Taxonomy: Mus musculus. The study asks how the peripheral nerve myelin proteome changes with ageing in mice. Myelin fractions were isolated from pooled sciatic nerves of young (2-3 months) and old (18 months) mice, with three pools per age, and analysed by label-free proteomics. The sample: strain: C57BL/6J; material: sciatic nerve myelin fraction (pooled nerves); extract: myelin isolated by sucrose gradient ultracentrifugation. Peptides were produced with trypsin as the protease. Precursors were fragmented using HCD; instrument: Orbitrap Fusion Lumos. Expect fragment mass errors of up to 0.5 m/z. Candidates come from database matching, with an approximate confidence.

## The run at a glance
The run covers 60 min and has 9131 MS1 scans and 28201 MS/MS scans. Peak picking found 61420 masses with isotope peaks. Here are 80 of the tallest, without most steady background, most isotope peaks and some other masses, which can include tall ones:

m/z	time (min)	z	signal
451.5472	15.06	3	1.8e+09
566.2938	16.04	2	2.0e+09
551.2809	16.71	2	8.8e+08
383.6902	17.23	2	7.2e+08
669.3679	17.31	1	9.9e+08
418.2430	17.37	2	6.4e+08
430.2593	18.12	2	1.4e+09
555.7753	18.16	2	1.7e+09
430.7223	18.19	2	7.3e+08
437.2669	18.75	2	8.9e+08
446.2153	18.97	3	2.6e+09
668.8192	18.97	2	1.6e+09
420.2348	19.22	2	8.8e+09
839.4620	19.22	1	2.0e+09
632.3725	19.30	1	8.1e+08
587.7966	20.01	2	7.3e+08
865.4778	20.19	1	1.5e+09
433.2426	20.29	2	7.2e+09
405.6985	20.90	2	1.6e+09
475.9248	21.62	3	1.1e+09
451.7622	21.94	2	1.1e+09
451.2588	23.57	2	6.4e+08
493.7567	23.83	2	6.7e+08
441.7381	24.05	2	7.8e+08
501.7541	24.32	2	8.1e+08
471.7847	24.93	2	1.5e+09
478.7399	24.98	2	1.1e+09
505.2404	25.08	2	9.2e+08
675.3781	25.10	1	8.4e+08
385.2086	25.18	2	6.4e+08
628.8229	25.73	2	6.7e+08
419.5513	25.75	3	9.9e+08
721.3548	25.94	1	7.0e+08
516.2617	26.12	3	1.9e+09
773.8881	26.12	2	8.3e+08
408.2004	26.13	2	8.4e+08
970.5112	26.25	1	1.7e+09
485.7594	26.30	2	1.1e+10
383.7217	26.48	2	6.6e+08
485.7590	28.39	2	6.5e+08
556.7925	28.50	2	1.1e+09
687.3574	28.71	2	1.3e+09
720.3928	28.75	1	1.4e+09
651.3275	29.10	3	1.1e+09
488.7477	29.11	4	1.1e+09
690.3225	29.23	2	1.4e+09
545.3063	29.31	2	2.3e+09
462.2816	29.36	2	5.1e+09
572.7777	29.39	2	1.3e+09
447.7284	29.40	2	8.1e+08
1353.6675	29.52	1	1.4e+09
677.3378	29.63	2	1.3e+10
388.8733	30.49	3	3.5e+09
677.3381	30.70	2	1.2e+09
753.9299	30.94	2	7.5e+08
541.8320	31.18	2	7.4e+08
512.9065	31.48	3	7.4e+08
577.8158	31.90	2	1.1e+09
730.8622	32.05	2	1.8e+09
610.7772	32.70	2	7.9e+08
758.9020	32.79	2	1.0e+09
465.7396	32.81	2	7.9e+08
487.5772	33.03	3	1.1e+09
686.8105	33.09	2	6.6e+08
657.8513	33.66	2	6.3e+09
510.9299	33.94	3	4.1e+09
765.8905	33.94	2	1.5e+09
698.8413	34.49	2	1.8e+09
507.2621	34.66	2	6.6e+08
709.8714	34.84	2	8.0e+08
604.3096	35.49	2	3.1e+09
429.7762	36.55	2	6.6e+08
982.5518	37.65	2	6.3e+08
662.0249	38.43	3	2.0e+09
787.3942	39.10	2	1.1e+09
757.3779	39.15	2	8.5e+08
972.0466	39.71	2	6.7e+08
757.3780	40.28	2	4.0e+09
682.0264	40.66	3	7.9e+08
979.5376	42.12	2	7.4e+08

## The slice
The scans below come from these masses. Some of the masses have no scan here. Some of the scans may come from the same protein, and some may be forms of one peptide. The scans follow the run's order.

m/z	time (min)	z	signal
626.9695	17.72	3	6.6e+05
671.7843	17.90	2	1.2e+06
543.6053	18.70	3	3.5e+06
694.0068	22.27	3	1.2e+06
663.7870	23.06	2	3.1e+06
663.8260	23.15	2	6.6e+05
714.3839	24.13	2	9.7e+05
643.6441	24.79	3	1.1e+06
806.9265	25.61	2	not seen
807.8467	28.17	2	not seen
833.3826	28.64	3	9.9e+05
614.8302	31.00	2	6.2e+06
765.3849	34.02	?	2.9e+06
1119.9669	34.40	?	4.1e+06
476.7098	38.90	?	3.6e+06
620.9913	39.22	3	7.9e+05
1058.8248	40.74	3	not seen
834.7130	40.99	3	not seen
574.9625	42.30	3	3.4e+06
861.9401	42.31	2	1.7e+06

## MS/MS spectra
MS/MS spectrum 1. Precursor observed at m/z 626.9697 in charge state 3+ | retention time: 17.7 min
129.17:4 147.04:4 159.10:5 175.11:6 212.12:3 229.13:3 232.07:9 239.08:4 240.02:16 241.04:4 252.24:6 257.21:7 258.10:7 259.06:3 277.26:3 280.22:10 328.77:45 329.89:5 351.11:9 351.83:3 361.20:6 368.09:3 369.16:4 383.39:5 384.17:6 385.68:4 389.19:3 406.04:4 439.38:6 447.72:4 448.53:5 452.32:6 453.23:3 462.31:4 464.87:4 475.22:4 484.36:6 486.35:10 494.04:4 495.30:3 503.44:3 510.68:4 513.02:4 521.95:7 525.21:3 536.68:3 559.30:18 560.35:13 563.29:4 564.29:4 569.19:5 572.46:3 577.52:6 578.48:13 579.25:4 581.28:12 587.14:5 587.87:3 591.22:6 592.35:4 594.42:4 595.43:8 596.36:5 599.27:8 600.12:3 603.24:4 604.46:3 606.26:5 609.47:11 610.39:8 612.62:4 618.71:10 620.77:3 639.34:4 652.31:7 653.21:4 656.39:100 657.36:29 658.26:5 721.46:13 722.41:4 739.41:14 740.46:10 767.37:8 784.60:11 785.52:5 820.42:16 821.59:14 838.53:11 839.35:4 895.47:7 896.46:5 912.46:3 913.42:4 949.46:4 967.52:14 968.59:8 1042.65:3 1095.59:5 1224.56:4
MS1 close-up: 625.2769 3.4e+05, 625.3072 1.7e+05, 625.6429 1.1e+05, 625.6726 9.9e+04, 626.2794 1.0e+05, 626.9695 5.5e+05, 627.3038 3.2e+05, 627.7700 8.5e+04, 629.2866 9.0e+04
What each peak is:
y1 +R	175.11
y3 +EG	361.20
y4 +T	462.31
y5 +P	559.30
y5++	280.22
y6 +P	656.39
y6++	328.77
y7 +Q	784.60
y8 +Q	912.46
b3 +GGH	252.24
b4 +V	351.11
b5 +T	452.32
b6 +E	581.28
b7 +A	652.31
b8 +S	739.41
b9 +V	838.53
b10 +E	967.52
b10++	484.36
b11 +Q	1095.59
y6-NH3	639.34
y7-NH3	767.37
y8-NH3	895.47
b6-H2O	563.29
b8-H2O	721.46
b9-H2O	820.42
b10-H2O	949.46
y2 or y4++	232.07
y6 iso1	657.36
b8-H2O iso1	722.41
y7 iso1	785.52
b9 iso1	839.35
b10 iso1	968.59
Proposed peptide: GGHVTEASVEQQPPTEGR
Assignment confidence: confident

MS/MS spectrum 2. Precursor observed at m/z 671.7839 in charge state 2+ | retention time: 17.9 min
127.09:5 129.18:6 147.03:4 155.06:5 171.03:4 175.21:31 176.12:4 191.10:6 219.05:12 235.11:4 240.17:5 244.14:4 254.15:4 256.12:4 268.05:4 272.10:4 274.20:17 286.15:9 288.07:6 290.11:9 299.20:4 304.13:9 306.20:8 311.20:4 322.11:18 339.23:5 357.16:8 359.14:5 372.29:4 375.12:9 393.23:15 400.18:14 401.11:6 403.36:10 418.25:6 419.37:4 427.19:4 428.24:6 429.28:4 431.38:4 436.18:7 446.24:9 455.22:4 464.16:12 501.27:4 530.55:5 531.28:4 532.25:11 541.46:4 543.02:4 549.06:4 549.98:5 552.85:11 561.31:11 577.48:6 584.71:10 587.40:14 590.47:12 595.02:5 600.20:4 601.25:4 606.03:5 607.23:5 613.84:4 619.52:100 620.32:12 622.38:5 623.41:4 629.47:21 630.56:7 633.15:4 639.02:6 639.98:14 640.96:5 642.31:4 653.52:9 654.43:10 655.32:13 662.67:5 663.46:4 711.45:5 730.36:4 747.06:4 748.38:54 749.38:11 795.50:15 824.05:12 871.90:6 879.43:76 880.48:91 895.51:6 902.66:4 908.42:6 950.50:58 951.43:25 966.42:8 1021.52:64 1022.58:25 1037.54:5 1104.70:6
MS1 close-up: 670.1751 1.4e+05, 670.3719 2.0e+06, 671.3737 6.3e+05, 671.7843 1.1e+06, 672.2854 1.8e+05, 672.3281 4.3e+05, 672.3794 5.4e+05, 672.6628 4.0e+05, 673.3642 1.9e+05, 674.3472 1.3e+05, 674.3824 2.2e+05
What each peak is:
y1 +R	175.21
y2 +V	274.20
y3 +E	403.36
y4 +E	532.25
y6 +ES	748.38
y7 +M	879.43
y8 +A	950.50
y9 +A	1021.52
y10++ +M(+15.99)	584.71
b3 +SSM(+15.99)	322.11
b4 +A	393.23
b5 +A	464.16
y6-H2O	730.36
b3-H2O	304.13
b4-H2O	375.12
b5-H2O	446.24
a2	147.03
a5	436.18
y5 or y11-H2O++	619.52
y6 iso1	749.38
y8 iso1	951.43
y9 iso1	1022.58
Proposed peptide: SSM(+15.99)AAMESEEVR
Assignment confidence: confident

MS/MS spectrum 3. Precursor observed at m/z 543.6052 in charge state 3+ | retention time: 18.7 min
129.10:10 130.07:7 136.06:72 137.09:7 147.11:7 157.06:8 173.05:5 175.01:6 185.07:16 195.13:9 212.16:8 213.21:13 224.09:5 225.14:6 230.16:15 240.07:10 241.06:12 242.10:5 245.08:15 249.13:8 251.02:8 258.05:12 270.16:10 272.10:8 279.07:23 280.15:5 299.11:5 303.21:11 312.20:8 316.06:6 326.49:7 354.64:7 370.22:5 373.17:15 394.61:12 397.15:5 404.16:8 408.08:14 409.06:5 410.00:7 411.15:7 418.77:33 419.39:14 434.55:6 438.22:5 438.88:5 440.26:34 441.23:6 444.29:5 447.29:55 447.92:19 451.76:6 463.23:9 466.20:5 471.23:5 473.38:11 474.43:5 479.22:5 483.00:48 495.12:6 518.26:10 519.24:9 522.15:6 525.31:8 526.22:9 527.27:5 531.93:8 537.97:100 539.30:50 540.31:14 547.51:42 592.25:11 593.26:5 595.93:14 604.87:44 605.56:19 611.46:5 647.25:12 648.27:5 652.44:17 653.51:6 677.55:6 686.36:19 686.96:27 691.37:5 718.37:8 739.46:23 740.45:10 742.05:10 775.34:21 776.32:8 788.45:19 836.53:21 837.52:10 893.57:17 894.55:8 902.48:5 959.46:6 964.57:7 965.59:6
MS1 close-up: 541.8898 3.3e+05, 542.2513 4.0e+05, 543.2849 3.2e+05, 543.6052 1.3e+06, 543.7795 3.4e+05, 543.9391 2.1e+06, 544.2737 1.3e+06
What each peak is:
y1 +K	147.11
y2 +R	303.21
y3 +H	440.26
y4 +V	539.30
y4++	270.16
y5 +I	652.44
y6 +S	739.46
y6++	370.22
y7 +P	836.53
y7++	418.77
y8 +G	893.57
y8++	447.29
y9 +A	964.57
y9++	483.00
y10++ +E	547.51
y11++ +D	604.87
y12++ +Y	686.36
b2 +QE	258.05
b7++	397.15
y1-H2O	129.10
b2-H2O	240.07
b2-NH3	241.06
b3-NH3	404.16
b5-H2O	647.25
b7-H2O	775.34
a2	230.16
b13++ or y13-H2O++	742.05
precursor-H2O+++	537.97
imm Y	136.06
y3 iso1	441.23
y4 iso1	540.31
y5 iso1	653.51
y6 iso1	740.45
b7-H2O iso1	776.32
y7 iso1	837.52
y8 iso1	894.55
Proposed peptide: QEYDEAGPSIVHRK
Assignment confidence: confident

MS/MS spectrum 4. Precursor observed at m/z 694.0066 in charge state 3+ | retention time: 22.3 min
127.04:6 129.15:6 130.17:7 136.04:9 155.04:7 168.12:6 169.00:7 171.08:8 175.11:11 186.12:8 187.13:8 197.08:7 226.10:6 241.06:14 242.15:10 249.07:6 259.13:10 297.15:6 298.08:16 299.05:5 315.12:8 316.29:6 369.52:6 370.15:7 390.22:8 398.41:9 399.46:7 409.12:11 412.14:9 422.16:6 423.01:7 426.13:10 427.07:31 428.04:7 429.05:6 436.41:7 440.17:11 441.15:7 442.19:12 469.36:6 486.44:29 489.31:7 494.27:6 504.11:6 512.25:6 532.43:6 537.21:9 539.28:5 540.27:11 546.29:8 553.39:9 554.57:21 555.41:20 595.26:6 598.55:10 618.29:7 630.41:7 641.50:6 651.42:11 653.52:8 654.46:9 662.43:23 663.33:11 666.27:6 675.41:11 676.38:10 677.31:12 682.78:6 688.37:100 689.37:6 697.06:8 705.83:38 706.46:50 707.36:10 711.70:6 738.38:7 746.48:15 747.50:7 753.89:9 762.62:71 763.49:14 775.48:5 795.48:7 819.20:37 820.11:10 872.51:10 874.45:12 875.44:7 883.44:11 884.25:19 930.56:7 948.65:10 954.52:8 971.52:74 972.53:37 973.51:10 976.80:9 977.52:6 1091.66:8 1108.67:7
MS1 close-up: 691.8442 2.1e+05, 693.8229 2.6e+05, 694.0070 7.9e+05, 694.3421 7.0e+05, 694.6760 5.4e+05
What each peak is:
y1 +R	175.11
y3 +SQ	390.22
y4 +V	489.31
y5 +E	618.29
y6 +G	675.41
y7 +A	746.48
y8 +Q	874.45
y9 +P	971.52
y9++	486.44
y10 +H	1108.67
y11++ +S	598.55
y12++ +Q	662.43
y12+++	442.19
y13++ +S	705.83
y14++ +L	762.62
y15++ +L	819.20
y16++ +E	883.44
y18++ +GE	976.80
b2 +QG	186.12
b3 +E	315.12
y13-H2O++	697.06
b2-H2O	168.12
b3-H2O	297.15
b4-H2O	426.13
b5-H2O	539.28
b5-NH3	540.27
b9-H2O or y9-NH3	954.52
precursor-H2O+++	688.37
y7 iso1	747.50
y8 iso1	875.44
Proposed peptide: QGEELLSQSHPQAGEVSQR
Assignment confidence: confident

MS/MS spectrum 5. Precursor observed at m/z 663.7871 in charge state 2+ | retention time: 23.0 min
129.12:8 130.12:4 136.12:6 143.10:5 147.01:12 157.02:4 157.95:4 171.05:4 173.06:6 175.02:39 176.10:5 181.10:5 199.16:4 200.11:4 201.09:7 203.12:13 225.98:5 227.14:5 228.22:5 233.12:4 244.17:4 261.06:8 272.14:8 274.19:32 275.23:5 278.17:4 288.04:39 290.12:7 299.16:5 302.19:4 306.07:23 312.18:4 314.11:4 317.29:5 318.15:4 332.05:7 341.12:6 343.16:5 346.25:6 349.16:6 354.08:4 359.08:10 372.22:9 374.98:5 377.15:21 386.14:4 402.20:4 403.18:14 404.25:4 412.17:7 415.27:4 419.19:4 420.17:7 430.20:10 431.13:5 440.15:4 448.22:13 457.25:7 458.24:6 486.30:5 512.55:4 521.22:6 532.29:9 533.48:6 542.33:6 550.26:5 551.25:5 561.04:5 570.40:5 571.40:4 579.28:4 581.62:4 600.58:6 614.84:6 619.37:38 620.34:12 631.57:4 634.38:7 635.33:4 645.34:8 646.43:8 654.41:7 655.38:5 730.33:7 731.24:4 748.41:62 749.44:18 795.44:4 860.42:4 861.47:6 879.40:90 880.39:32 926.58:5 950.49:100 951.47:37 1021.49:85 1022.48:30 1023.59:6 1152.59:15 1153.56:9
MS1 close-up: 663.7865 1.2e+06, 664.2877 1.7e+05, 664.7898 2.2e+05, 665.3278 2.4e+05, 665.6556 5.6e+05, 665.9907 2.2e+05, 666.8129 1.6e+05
Relative to scan 2, this peptide measures about 15.99 Da lighter. Recurring here: that scan's y2, y3, y4, y6, y7, y8 and y9. Shifted by that mass: that scan's b3 to 306.07, b4 to 377.15, b5 to 448.22.
What each peak is:
y2 +VR	274.19
y3 +E	403.18
y4 +E	532.29
y5 +S	619.37
y6 +E	748.41
y7 +M	879.40
y8 +A	950.49
y9 +A	1021.49
y10 +M	1152.59
b3 +SSM	306.07
b4 +A	377.15
b5 +A	448.22
b6 +M	579.28
b8 +ES	795.44
y6-H2O	730.33
y7-H2O	861.47
b3-H2O	288.04
b4-H2O	359.08
b5-H2O	430.20
a2	147.01
a3	278.17
a4	349.16
a5	420.17
a6	551.25
b2 or y1	175.02
y3 iso1	404.25
y6 iso1	749.44
y7 iso1	880.39
y8 iso1	951.47
y9 iso1	1022.48
y10 iso1	1153.56
Proposed peptide: SSMAAMESEEVR
Assignment confidence: confident

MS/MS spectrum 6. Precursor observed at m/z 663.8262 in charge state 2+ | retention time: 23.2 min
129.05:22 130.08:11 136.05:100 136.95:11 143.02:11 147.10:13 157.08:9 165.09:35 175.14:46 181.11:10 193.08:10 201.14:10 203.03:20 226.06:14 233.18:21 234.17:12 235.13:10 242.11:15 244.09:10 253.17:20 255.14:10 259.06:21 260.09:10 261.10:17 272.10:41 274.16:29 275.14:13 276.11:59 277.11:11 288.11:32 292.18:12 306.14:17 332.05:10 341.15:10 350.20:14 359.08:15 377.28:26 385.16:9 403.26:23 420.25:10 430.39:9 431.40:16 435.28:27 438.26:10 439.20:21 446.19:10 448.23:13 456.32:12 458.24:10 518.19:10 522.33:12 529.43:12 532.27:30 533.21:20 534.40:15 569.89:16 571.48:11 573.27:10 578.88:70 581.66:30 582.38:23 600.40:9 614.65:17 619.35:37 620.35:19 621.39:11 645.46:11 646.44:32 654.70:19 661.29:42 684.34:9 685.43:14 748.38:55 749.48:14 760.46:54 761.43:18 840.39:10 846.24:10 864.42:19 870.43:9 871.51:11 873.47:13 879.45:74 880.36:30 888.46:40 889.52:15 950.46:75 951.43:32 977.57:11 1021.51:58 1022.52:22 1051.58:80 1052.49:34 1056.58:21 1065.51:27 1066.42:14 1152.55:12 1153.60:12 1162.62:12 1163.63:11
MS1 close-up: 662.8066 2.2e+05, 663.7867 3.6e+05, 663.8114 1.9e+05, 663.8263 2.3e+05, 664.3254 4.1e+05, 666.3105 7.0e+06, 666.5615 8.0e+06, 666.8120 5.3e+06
What each peak is:
y1 +R	175.14
y5	532.27
y6 +E	661.29
y7 +V	760.46
y8 +Q	888.46
y9 +Y	1051.58
b2 +FQ	276.11
b3 +Y	439.20
b10	1152.55
y1-H2O	157.08
y8-H2O	870.43
b2-NH3	259.06
imm Y	136.05
y7 iso1	761.43
y8 iso1	889.52
y9 iso1	1052.49
Proposed peptide: FQYQVETGAQR
Assignment confidence: confident

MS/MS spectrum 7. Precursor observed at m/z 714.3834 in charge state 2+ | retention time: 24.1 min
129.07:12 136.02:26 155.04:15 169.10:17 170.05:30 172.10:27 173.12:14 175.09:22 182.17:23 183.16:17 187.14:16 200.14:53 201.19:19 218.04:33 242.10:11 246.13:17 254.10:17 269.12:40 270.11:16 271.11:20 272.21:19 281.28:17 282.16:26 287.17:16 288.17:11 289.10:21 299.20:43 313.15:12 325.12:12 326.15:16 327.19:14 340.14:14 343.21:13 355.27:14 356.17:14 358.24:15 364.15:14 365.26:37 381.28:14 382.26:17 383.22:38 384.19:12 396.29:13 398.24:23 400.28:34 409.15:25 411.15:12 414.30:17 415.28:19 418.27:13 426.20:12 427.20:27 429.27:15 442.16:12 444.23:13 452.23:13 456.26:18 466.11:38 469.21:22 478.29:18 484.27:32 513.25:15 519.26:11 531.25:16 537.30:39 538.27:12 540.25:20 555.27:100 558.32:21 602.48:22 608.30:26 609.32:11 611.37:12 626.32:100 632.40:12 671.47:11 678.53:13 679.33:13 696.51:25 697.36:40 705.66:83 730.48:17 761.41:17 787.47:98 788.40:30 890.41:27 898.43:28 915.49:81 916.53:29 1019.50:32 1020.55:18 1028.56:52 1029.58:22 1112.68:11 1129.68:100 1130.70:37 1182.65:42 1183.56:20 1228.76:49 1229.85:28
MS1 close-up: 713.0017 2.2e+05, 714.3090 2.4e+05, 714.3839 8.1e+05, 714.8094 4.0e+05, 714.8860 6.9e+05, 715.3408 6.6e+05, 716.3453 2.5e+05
What each peak is:
y1 +R	175.09
y2 +N	289.10
y3 +E	418.27
y4 +L	531.25
y5 +A	602.48
y6 +Q	730.48
y7 +G	787.47
y8 +Q	915.49
y9 +L	1028.56
y10 +T	1129.68
y11 +V	1228.76
b2 +QA	200.14
b3 +V	299.20
b4 +T	400.28
b5 +L	513.25
b2-H2O	182.17
b3-H2O	281.28
b3-NH3	282.16
b4-H2O	382.26
b4-NH3	383.22
a2	172.10
precursor-H2O++	705.66
b4-NH3 iso1	384.19
y7 iso1	788.40
y8 iso1	916.53
y9 iso1	1029.58
y10 iso1	1130.70
y11 iso1	1229.85
Proposed peptide: QAVTLQGQALENR
Assignment confidence: confident

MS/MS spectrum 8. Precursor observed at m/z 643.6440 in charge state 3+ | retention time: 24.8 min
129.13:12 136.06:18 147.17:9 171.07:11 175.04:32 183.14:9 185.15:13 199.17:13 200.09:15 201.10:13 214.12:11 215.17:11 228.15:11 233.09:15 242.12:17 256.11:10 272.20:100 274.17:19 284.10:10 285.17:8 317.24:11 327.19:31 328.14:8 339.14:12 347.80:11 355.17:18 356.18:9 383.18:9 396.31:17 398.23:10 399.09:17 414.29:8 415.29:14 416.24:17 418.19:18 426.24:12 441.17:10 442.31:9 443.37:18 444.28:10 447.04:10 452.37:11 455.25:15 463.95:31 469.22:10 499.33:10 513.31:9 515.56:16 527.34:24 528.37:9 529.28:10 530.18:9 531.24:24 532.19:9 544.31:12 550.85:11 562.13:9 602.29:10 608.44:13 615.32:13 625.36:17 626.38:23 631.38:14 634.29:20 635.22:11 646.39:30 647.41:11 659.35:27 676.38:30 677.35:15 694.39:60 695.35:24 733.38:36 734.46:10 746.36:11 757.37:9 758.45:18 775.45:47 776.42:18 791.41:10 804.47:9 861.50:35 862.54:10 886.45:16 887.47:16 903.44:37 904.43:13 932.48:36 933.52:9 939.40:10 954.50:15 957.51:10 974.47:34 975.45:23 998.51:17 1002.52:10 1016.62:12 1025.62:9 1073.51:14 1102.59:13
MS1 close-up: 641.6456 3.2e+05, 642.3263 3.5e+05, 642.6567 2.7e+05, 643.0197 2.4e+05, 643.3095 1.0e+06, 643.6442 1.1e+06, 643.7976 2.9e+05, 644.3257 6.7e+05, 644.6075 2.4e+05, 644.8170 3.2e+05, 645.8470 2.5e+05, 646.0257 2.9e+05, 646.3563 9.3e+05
What each peak is:
y1 +R	175.04
y3 +QD	418.19
y4 +I	531.24
y5 +D	646.39
y6 +E	775.45
y7 +Q	903.44
y8 +A	974.47
b6	694.39
b6++	347.80
b7 +P	791.41
b7++	396.31
b8 +Y	954.50
b9 +A	1025.62
y2-H2O	272.20
b6-H2O	676.38
a2	215.17
b9++ or y4-H2O	513.31
imm Y	136.06
y4 iso1	532.19
y5 iso1	647.41
b6-H2O iso1	677.35
b6 iso1	695.35
y6 iso1	776.42
y7 iso1	904.43
y8 iso1	975.45
Proposed peptide: ELLHSNPYAQEDIQDR isolated at M+1
Assignment confidence: confident

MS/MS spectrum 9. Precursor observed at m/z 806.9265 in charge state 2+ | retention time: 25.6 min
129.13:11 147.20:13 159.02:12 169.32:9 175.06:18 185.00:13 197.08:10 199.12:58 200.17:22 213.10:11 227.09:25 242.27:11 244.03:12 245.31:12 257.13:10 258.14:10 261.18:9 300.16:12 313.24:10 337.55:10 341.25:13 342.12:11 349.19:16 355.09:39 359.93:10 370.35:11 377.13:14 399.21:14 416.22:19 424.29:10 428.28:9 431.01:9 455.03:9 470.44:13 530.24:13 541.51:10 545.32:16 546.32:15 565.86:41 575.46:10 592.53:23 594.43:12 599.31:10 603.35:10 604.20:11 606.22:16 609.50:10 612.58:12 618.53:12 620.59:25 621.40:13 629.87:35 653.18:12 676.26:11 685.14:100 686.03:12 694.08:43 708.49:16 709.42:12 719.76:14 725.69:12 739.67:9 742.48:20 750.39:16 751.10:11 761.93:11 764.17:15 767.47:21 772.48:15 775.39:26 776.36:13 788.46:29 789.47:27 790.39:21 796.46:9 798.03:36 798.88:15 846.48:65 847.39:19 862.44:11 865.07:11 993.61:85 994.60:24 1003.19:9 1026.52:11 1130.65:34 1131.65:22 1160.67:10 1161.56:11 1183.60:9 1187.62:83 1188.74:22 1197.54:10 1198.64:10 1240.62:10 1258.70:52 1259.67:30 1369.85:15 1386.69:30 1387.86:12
What each peak is:
y1 +R	175.06
y4 +VAA	416.22
y5 +E	545.32
y7 +TE	775.39
y8 +A	846.48
y9 +F	993.61
y10 +H	1130.65
y10++	565.86
y11 +G	1187.62
y11++	594.43
y12 +A	1258.70
y12++	629.87
y13 +Q	1386.69
y13++	694.08
b2 +LI	227.09
b3 +Q	355.09
b7	767.47
b11	1197.54
y3-NH3	300.16
y12-H2O	1240.62
b6-NH3	603.35
a2	199.12
b7-NH3 or y14++	750.39
precursor-H2O++	798.03
y7 iso1	776.36
y8 iso1	847.39
y9 iso1	994.60
y10 iso1	1131.65
y11 iso1	1188.74
y12 iso1	1259.67
y13 iso1	1387.86
Proposed peptide: LIQAGHFATEEVAAR
Assignment confidence: confident

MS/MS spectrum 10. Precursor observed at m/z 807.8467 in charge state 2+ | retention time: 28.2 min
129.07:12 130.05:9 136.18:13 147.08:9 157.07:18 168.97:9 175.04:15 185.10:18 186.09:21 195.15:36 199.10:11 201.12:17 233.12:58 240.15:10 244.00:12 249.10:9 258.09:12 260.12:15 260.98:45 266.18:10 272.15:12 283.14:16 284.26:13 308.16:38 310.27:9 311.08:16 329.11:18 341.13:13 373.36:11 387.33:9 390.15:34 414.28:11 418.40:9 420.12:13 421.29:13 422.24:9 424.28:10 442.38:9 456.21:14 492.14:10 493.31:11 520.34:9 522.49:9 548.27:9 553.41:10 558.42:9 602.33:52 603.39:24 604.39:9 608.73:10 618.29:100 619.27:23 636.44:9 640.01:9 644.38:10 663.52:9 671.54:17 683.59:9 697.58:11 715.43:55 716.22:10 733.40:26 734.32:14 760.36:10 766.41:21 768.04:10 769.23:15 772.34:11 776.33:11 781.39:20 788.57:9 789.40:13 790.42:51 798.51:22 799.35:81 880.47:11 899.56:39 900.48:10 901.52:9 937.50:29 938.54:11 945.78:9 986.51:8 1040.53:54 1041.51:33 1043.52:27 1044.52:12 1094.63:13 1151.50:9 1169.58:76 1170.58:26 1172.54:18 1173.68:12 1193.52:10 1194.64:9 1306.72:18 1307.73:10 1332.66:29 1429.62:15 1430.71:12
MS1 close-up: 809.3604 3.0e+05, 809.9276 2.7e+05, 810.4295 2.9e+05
What each peak is:
y1 +R	175.04
y6	618.29
y7 +D	733.40
y8 +F	880.47
y9 +G	937.50
y10 +C	1040.53
y11 +E	1169.58
y12 +Y	1332.66
y13 +P	1429.62
y13++	715.43
y14++ +N	772.34
b2 +AN	186.09
b3 +P	283.14
y11-H2O	1151.50
b3-NH3	266.18
imm Y	136.18
y6 iso1	619.27
y7 iso1	734.32
y9 iso1	938.54
y10 iso1	1041.51
y11 iso1	1170.58
y13 iso1	1430.71
Proposed peptide: ANPYECGFDPTSSAR
Assignment confidence: confident

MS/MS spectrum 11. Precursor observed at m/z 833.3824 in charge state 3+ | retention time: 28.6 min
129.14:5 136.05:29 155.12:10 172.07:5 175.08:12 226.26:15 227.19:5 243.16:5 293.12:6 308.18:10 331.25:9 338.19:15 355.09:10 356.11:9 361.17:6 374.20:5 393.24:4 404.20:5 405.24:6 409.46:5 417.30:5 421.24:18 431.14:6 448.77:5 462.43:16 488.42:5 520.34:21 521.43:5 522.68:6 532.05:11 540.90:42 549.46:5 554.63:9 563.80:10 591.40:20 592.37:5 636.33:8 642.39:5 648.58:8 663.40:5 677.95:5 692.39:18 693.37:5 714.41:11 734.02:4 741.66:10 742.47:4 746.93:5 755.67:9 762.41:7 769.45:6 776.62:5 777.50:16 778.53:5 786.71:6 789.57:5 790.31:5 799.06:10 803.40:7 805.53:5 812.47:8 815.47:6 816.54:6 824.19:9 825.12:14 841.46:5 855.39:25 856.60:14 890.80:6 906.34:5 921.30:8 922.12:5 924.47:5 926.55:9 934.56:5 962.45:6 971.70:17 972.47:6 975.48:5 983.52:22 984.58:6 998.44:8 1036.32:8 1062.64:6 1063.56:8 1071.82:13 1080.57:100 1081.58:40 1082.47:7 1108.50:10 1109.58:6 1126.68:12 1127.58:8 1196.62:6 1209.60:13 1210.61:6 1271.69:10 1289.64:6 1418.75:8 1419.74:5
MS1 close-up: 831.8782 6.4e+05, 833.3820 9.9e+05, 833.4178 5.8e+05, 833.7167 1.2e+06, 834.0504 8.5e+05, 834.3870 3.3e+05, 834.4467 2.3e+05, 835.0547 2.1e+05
What each peak is:
y1 +R	175.08
y3 +VM	405.24
y4 +G	462.43
y6 +TE	692.39
y7 +Y	855.39
y8 +A	926.55
y9 +G	983.52
y10 +P	1080.57
y10++	540.90
y11 +E	1209.60
b3 +VAH	308.18
b4 +I	421.24
b5 +V	520.34
b8 +AGE	777.50
b9 +M(+15.99)	924.47
b11 +DS	1126.68
b11++	563.80
b12 +Y	1289.64
b13 +E	1418.75
y10-H2O	1062.64
y10-NH3	1063.56
b6 or y5	591.40
imm Y	136.05
b5 iso1	521.43
y6 iso1	693.37
b8 iso1	778.53
y9 iso1	984.58
y10 iso1	1081.58
b11 iso1	1127.58
y11 iso1	1210.61
b13 iso1	1419.74
Proposed peptide: VAHIVAGEM(+15.99)DSYEPGAYTEGVMR
Assignment confidence: confident

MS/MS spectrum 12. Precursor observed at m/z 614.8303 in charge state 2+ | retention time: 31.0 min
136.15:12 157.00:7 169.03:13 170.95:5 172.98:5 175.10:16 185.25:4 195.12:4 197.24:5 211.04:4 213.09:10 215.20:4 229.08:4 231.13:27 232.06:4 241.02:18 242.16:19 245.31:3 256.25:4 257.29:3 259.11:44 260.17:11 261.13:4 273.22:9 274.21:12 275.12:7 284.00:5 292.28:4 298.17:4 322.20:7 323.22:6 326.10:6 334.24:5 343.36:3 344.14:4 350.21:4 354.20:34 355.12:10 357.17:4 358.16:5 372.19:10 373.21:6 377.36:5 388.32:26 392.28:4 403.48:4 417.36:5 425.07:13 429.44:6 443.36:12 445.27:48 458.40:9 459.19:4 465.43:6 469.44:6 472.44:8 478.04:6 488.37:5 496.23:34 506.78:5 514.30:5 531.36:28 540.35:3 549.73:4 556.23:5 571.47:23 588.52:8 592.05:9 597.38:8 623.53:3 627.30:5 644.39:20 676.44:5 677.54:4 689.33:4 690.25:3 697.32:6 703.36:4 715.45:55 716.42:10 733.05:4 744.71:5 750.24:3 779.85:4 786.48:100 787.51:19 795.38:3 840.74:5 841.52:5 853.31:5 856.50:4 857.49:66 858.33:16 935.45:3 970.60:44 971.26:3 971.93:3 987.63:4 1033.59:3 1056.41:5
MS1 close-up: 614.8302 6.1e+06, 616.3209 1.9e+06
What each peak is:
y1 +R	175.10
y2 +V	274.21
y4 +QE	531.36
y5 +L	644.39
y6 +A	715.45
y7 +A	786.48
y8 +A	857.49
y9 +L	970.60
b2 +EE	259.11
b3 +L	372.19
b4 +A	443.36
y2-H2O	256.25
b2-H2O	241.02
b3-H2O	354.20
b5-H2O	496.23
a2	231.13
a3	344.14
b3-H2O iso1	355.12
y6 iso1	716.42
y7 iso1	787.51
y8 iso1	858.33
Proposed peptide: EELAAALQEVR
Assignment confidence: confident

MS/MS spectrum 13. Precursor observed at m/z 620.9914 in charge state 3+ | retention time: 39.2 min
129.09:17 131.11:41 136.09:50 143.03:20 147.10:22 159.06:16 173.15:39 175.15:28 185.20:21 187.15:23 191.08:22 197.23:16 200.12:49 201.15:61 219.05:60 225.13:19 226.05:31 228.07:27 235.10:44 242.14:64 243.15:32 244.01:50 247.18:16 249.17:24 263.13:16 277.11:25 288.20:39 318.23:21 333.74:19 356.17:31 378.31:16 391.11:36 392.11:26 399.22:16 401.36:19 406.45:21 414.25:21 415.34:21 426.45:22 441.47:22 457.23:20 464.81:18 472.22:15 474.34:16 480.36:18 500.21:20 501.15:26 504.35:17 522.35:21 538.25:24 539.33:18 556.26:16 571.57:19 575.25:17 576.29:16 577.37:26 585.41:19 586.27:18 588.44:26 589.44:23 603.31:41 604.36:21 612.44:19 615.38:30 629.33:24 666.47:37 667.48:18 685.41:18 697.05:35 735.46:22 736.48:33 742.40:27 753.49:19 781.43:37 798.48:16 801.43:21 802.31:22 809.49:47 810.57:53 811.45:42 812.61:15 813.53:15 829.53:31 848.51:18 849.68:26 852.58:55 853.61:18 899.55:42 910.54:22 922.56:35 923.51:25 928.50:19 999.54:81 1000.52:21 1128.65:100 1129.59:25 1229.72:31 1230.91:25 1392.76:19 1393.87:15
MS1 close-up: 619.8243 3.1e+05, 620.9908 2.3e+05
What each peak is:
y1 +R	175.15
y2 +L	288.20
y3 +L	401.36
y3++	201.15
y4 +H	538.25
y6 +GA	666.47
y7 +D	781.43
y8 +A	852.58
y9 +F	999.54
y9++	500.21
y10 +E	1128.65
y11 +T	1229.72
y12 +Y	1392.76
y12++	697.05
y13++ +L	753.49
y14++ +N	810.57
b2 +IQ	242.14
b3 +N	356.17
b2-NH3	225.13
imm Y	136.09
y6 iso1	667.48
y8 iso1	853.61
y9 iso1	1000.52
y10 iso1	1129.59
y11 iso1	1230.91
y12 iso1	1393.87
Proposed peptide: IQNLYTEFADGAHLLR
Assignment confidence: confident

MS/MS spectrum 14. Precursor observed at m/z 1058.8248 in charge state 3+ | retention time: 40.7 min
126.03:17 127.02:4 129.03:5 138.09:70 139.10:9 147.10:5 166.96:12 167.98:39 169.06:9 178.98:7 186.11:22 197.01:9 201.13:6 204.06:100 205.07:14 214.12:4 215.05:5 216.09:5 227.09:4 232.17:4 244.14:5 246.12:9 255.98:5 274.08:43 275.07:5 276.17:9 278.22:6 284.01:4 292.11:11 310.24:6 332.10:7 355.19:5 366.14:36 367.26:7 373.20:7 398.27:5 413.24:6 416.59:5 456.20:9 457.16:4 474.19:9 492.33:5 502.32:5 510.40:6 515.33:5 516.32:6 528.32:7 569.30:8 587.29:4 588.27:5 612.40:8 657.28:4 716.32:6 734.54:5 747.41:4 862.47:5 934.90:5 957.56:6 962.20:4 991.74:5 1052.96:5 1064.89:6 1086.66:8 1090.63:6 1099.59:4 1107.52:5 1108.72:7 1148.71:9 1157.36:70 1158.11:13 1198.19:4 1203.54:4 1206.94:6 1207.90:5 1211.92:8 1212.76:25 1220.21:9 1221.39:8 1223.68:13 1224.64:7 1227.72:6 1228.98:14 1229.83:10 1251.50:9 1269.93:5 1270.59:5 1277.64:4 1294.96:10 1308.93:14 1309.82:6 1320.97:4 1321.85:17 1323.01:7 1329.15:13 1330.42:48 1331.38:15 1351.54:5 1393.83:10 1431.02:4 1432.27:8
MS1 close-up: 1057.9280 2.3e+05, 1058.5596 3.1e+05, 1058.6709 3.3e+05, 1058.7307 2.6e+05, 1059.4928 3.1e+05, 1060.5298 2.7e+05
What each peak is:
y2 +MK	278.22
y8	957.56
y9 +E	1086.66
y10 +H	1223.68
y12 +GI	1393.83
y18++	991.74
y20++ +SF	1108.72
y21++ +P	1157.36
y23++ +FQ	1294.96
b2 +(+43.01)-CP	244.14
b3 +E	373.20
b4 +T	474.19
b5 +L	587.29
b6 +F	734.54
b7 +Q	862.47
b3-H2O	355.19
b4-H2O	456.20
b5-H2O	569.30
y10 iso1	1224.64
Proposed peptide: (+43.01)-CPETLFQPSFIGMESAGIHETTYNSIMK
Assignment confidence: possible

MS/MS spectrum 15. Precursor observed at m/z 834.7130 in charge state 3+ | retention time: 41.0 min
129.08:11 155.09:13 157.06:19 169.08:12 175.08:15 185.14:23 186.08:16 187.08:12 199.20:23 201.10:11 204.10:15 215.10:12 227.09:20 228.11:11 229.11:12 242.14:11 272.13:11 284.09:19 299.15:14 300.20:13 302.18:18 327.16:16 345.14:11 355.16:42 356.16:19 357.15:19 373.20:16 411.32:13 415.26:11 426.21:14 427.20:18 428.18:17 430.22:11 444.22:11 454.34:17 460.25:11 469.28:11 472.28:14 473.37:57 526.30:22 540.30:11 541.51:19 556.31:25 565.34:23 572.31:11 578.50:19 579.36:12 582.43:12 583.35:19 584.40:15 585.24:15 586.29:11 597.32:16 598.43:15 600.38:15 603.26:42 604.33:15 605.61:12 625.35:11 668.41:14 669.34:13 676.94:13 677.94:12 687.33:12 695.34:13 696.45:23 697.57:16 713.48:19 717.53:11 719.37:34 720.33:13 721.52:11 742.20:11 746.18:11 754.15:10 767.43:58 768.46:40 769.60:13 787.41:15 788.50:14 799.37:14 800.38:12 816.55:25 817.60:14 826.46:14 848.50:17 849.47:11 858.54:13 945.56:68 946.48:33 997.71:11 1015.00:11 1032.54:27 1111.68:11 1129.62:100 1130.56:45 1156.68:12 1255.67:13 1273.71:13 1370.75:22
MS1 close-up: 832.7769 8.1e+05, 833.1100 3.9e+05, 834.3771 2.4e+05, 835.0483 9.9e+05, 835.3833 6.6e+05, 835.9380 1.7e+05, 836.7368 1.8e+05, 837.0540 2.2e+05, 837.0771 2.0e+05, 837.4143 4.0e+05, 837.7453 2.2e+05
What each peak is:
y1 +R	175.08
y3 +FF	469.28
y4 +S	556.31
y5 +Y	719.37
y6 +E	848.50
y7 +P	945.56
y7++	473.37
y8 +S	1032.54
y9 +P	1129.62
y9++	565.34
y11 +GS	1273.71
y14++ +QGD	787.41
b3 +EGD	302.18
b4 +A	373.20
b5 +V	472.28
b6 +Q	600.38
b7 +L	713.48
b8 +L	826.46
b14++	687.33
b2-H2O	169.08
b4-H2O	355.16
a5	444.22
a6	572.31
y5 iso1	720.33
y6 iso1	849.47
y7 iso1	946.48
y9 iso1	1130.56
Proposed peptide: EGDAVQLLCQGDGSPSPEYSFFR
Assignment confidence: confident

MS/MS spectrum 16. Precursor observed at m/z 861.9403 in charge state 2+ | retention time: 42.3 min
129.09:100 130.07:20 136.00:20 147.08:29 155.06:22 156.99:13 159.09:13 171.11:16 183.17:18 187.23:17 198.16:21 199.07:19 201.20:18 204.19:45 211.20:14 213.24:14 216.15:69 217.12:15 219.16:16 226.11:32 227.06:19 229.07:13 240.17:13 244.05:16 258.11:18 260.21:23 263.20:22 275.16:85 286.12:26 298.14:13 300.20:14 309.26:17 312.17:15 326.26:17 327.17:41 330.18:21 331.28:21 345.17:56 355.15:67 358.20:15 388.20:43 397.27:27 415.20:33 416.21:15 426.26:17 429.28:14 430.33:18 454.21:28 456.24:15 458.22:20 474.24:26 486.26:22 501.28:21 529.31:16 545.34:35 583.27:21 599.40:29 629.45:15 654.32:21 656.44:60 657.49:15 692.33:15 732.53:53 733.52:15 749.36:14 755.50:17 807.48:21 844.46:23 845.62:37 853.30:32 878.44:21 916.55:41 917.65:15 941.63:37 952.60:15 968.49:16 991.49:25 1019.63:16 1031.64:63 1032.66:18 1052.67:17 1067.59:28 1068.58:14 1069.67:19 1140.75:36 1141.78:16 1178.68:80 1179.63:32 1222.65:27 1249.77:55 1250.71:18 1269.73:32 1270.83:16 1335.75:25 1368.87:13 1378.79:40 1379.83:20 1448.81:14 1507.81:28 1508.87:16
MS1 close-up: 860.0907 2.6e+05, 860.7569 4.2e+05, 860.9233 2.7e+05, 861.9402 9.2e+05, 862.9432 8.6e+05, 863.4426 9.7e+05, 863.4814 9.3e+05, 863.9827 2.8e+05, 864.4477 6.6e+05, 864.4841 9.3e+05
What each peak is:
y1 +K	147.08
y2 +G	204.19
y3 +A	275.16
y4 +I	388.20
y5 +L	501.28
y6 +Q	629.45
y7 +C	732.53
y8 +I	845.62
y9 +A	916.55
y10 +D	1031.64
y11 +F	1178.68
y12 +A	1249.77
y13 +E	1378.79
y14 +E	1507.81
b2 +SK	216.15
b3 +E	345.17
b4 +E	474.24
b5 +A	545.34
b6 +F	692.33
b7 +D	807.48
b8 +A	878.44
b9 +I	991.49
b11 +CQ	1222.65
b12 +L	1335.75
b13 +I	1448.81
y1-H2O	129.09
b2-H2O	198.16
b3-H2O	327.17
b4-H2O	456.24
precursor-H2O++	853.30
y7 iso1	733.52
y9 iso1	917.65
y10 iso1	1032.66
y11 iso1	1179.63
y12 iso1	1250.71
y13 iso1	1379.83
y14 iso1	1508.87
Proposed peptide: SKEEAFDAICQLIAGK
Assignment confidence: confident

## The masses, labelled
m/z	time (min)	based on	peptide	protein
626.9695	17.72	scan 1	GGHVTEASVEQQPPTEGR	Sptbn5
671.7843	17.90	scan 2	SSM(+15.99)AAMESEEVR	Calhm5
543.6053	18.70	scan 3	QEYDEAGPSIVHRK	Actc1 (or a close relative)
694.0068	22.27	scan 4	QGEELLSQSHPQAGEVSQR	Sptbn5
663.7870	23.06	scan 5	SSMAAMESEEVR	Calhm5
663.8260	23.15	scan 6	FQYQVETGAQR	Sptbn5
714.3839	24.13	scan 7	QAVTLQGQALENR	Sptbn5
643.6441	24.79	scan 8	ELLHSNPYAQEDIQDR isolated at M+1	Sptbn5
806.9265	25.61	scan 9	LIQAGHFATEEVAAR	Sptbn5
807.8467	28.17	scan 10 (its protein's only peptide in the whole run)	ANPYECGFDPTSSAR	mt-Nd3 (rests on one peptide)
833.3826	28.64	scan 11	VAHIVAGEM(+15.99)DSYEPGAYTEGVMR	Ctnna3
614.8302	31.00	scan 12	EELAAALQEVR	Ctnna3
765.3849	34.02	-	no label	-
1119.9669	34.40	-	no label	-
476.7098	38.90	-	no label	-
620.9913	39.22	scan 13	IQNLYTEFADGAHLLR	Sptbn5
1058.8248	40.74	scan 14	(+43.01)-CPETLFQPSFIGMESAGIHETTYNSIMK (uncertain)	Actc1 (or a close relative), if the peptide is right
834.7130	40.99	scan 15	EGDAVQLLCQGDGSPSPEYSFFR	Bcam
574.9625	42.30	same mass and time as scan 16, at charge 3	SKEEAFDAICQLIAGK	Tppp3
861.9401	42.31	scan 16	SKEEAFDAICQLIAGK	Tppp3

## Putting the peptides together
- Scans 1, 4, 6, 7, 8, 9 and 13: 7 peptides of Spectrin beta, non-erythrocytic 5 (Sptbn5, A0A571BF02). These scans cover residues 42-57, 1412-1427, 1806-1816, 2241-2259, 2272-2284, 2984-2998 and 3541-3558 of its 3624 residues.
- Scans 11 and 12: 2 peptides of Catenin alpha-3 (Ctnna3, Q65CL1). These scans cover residues 85-95 and 547-569 of its 895 residues.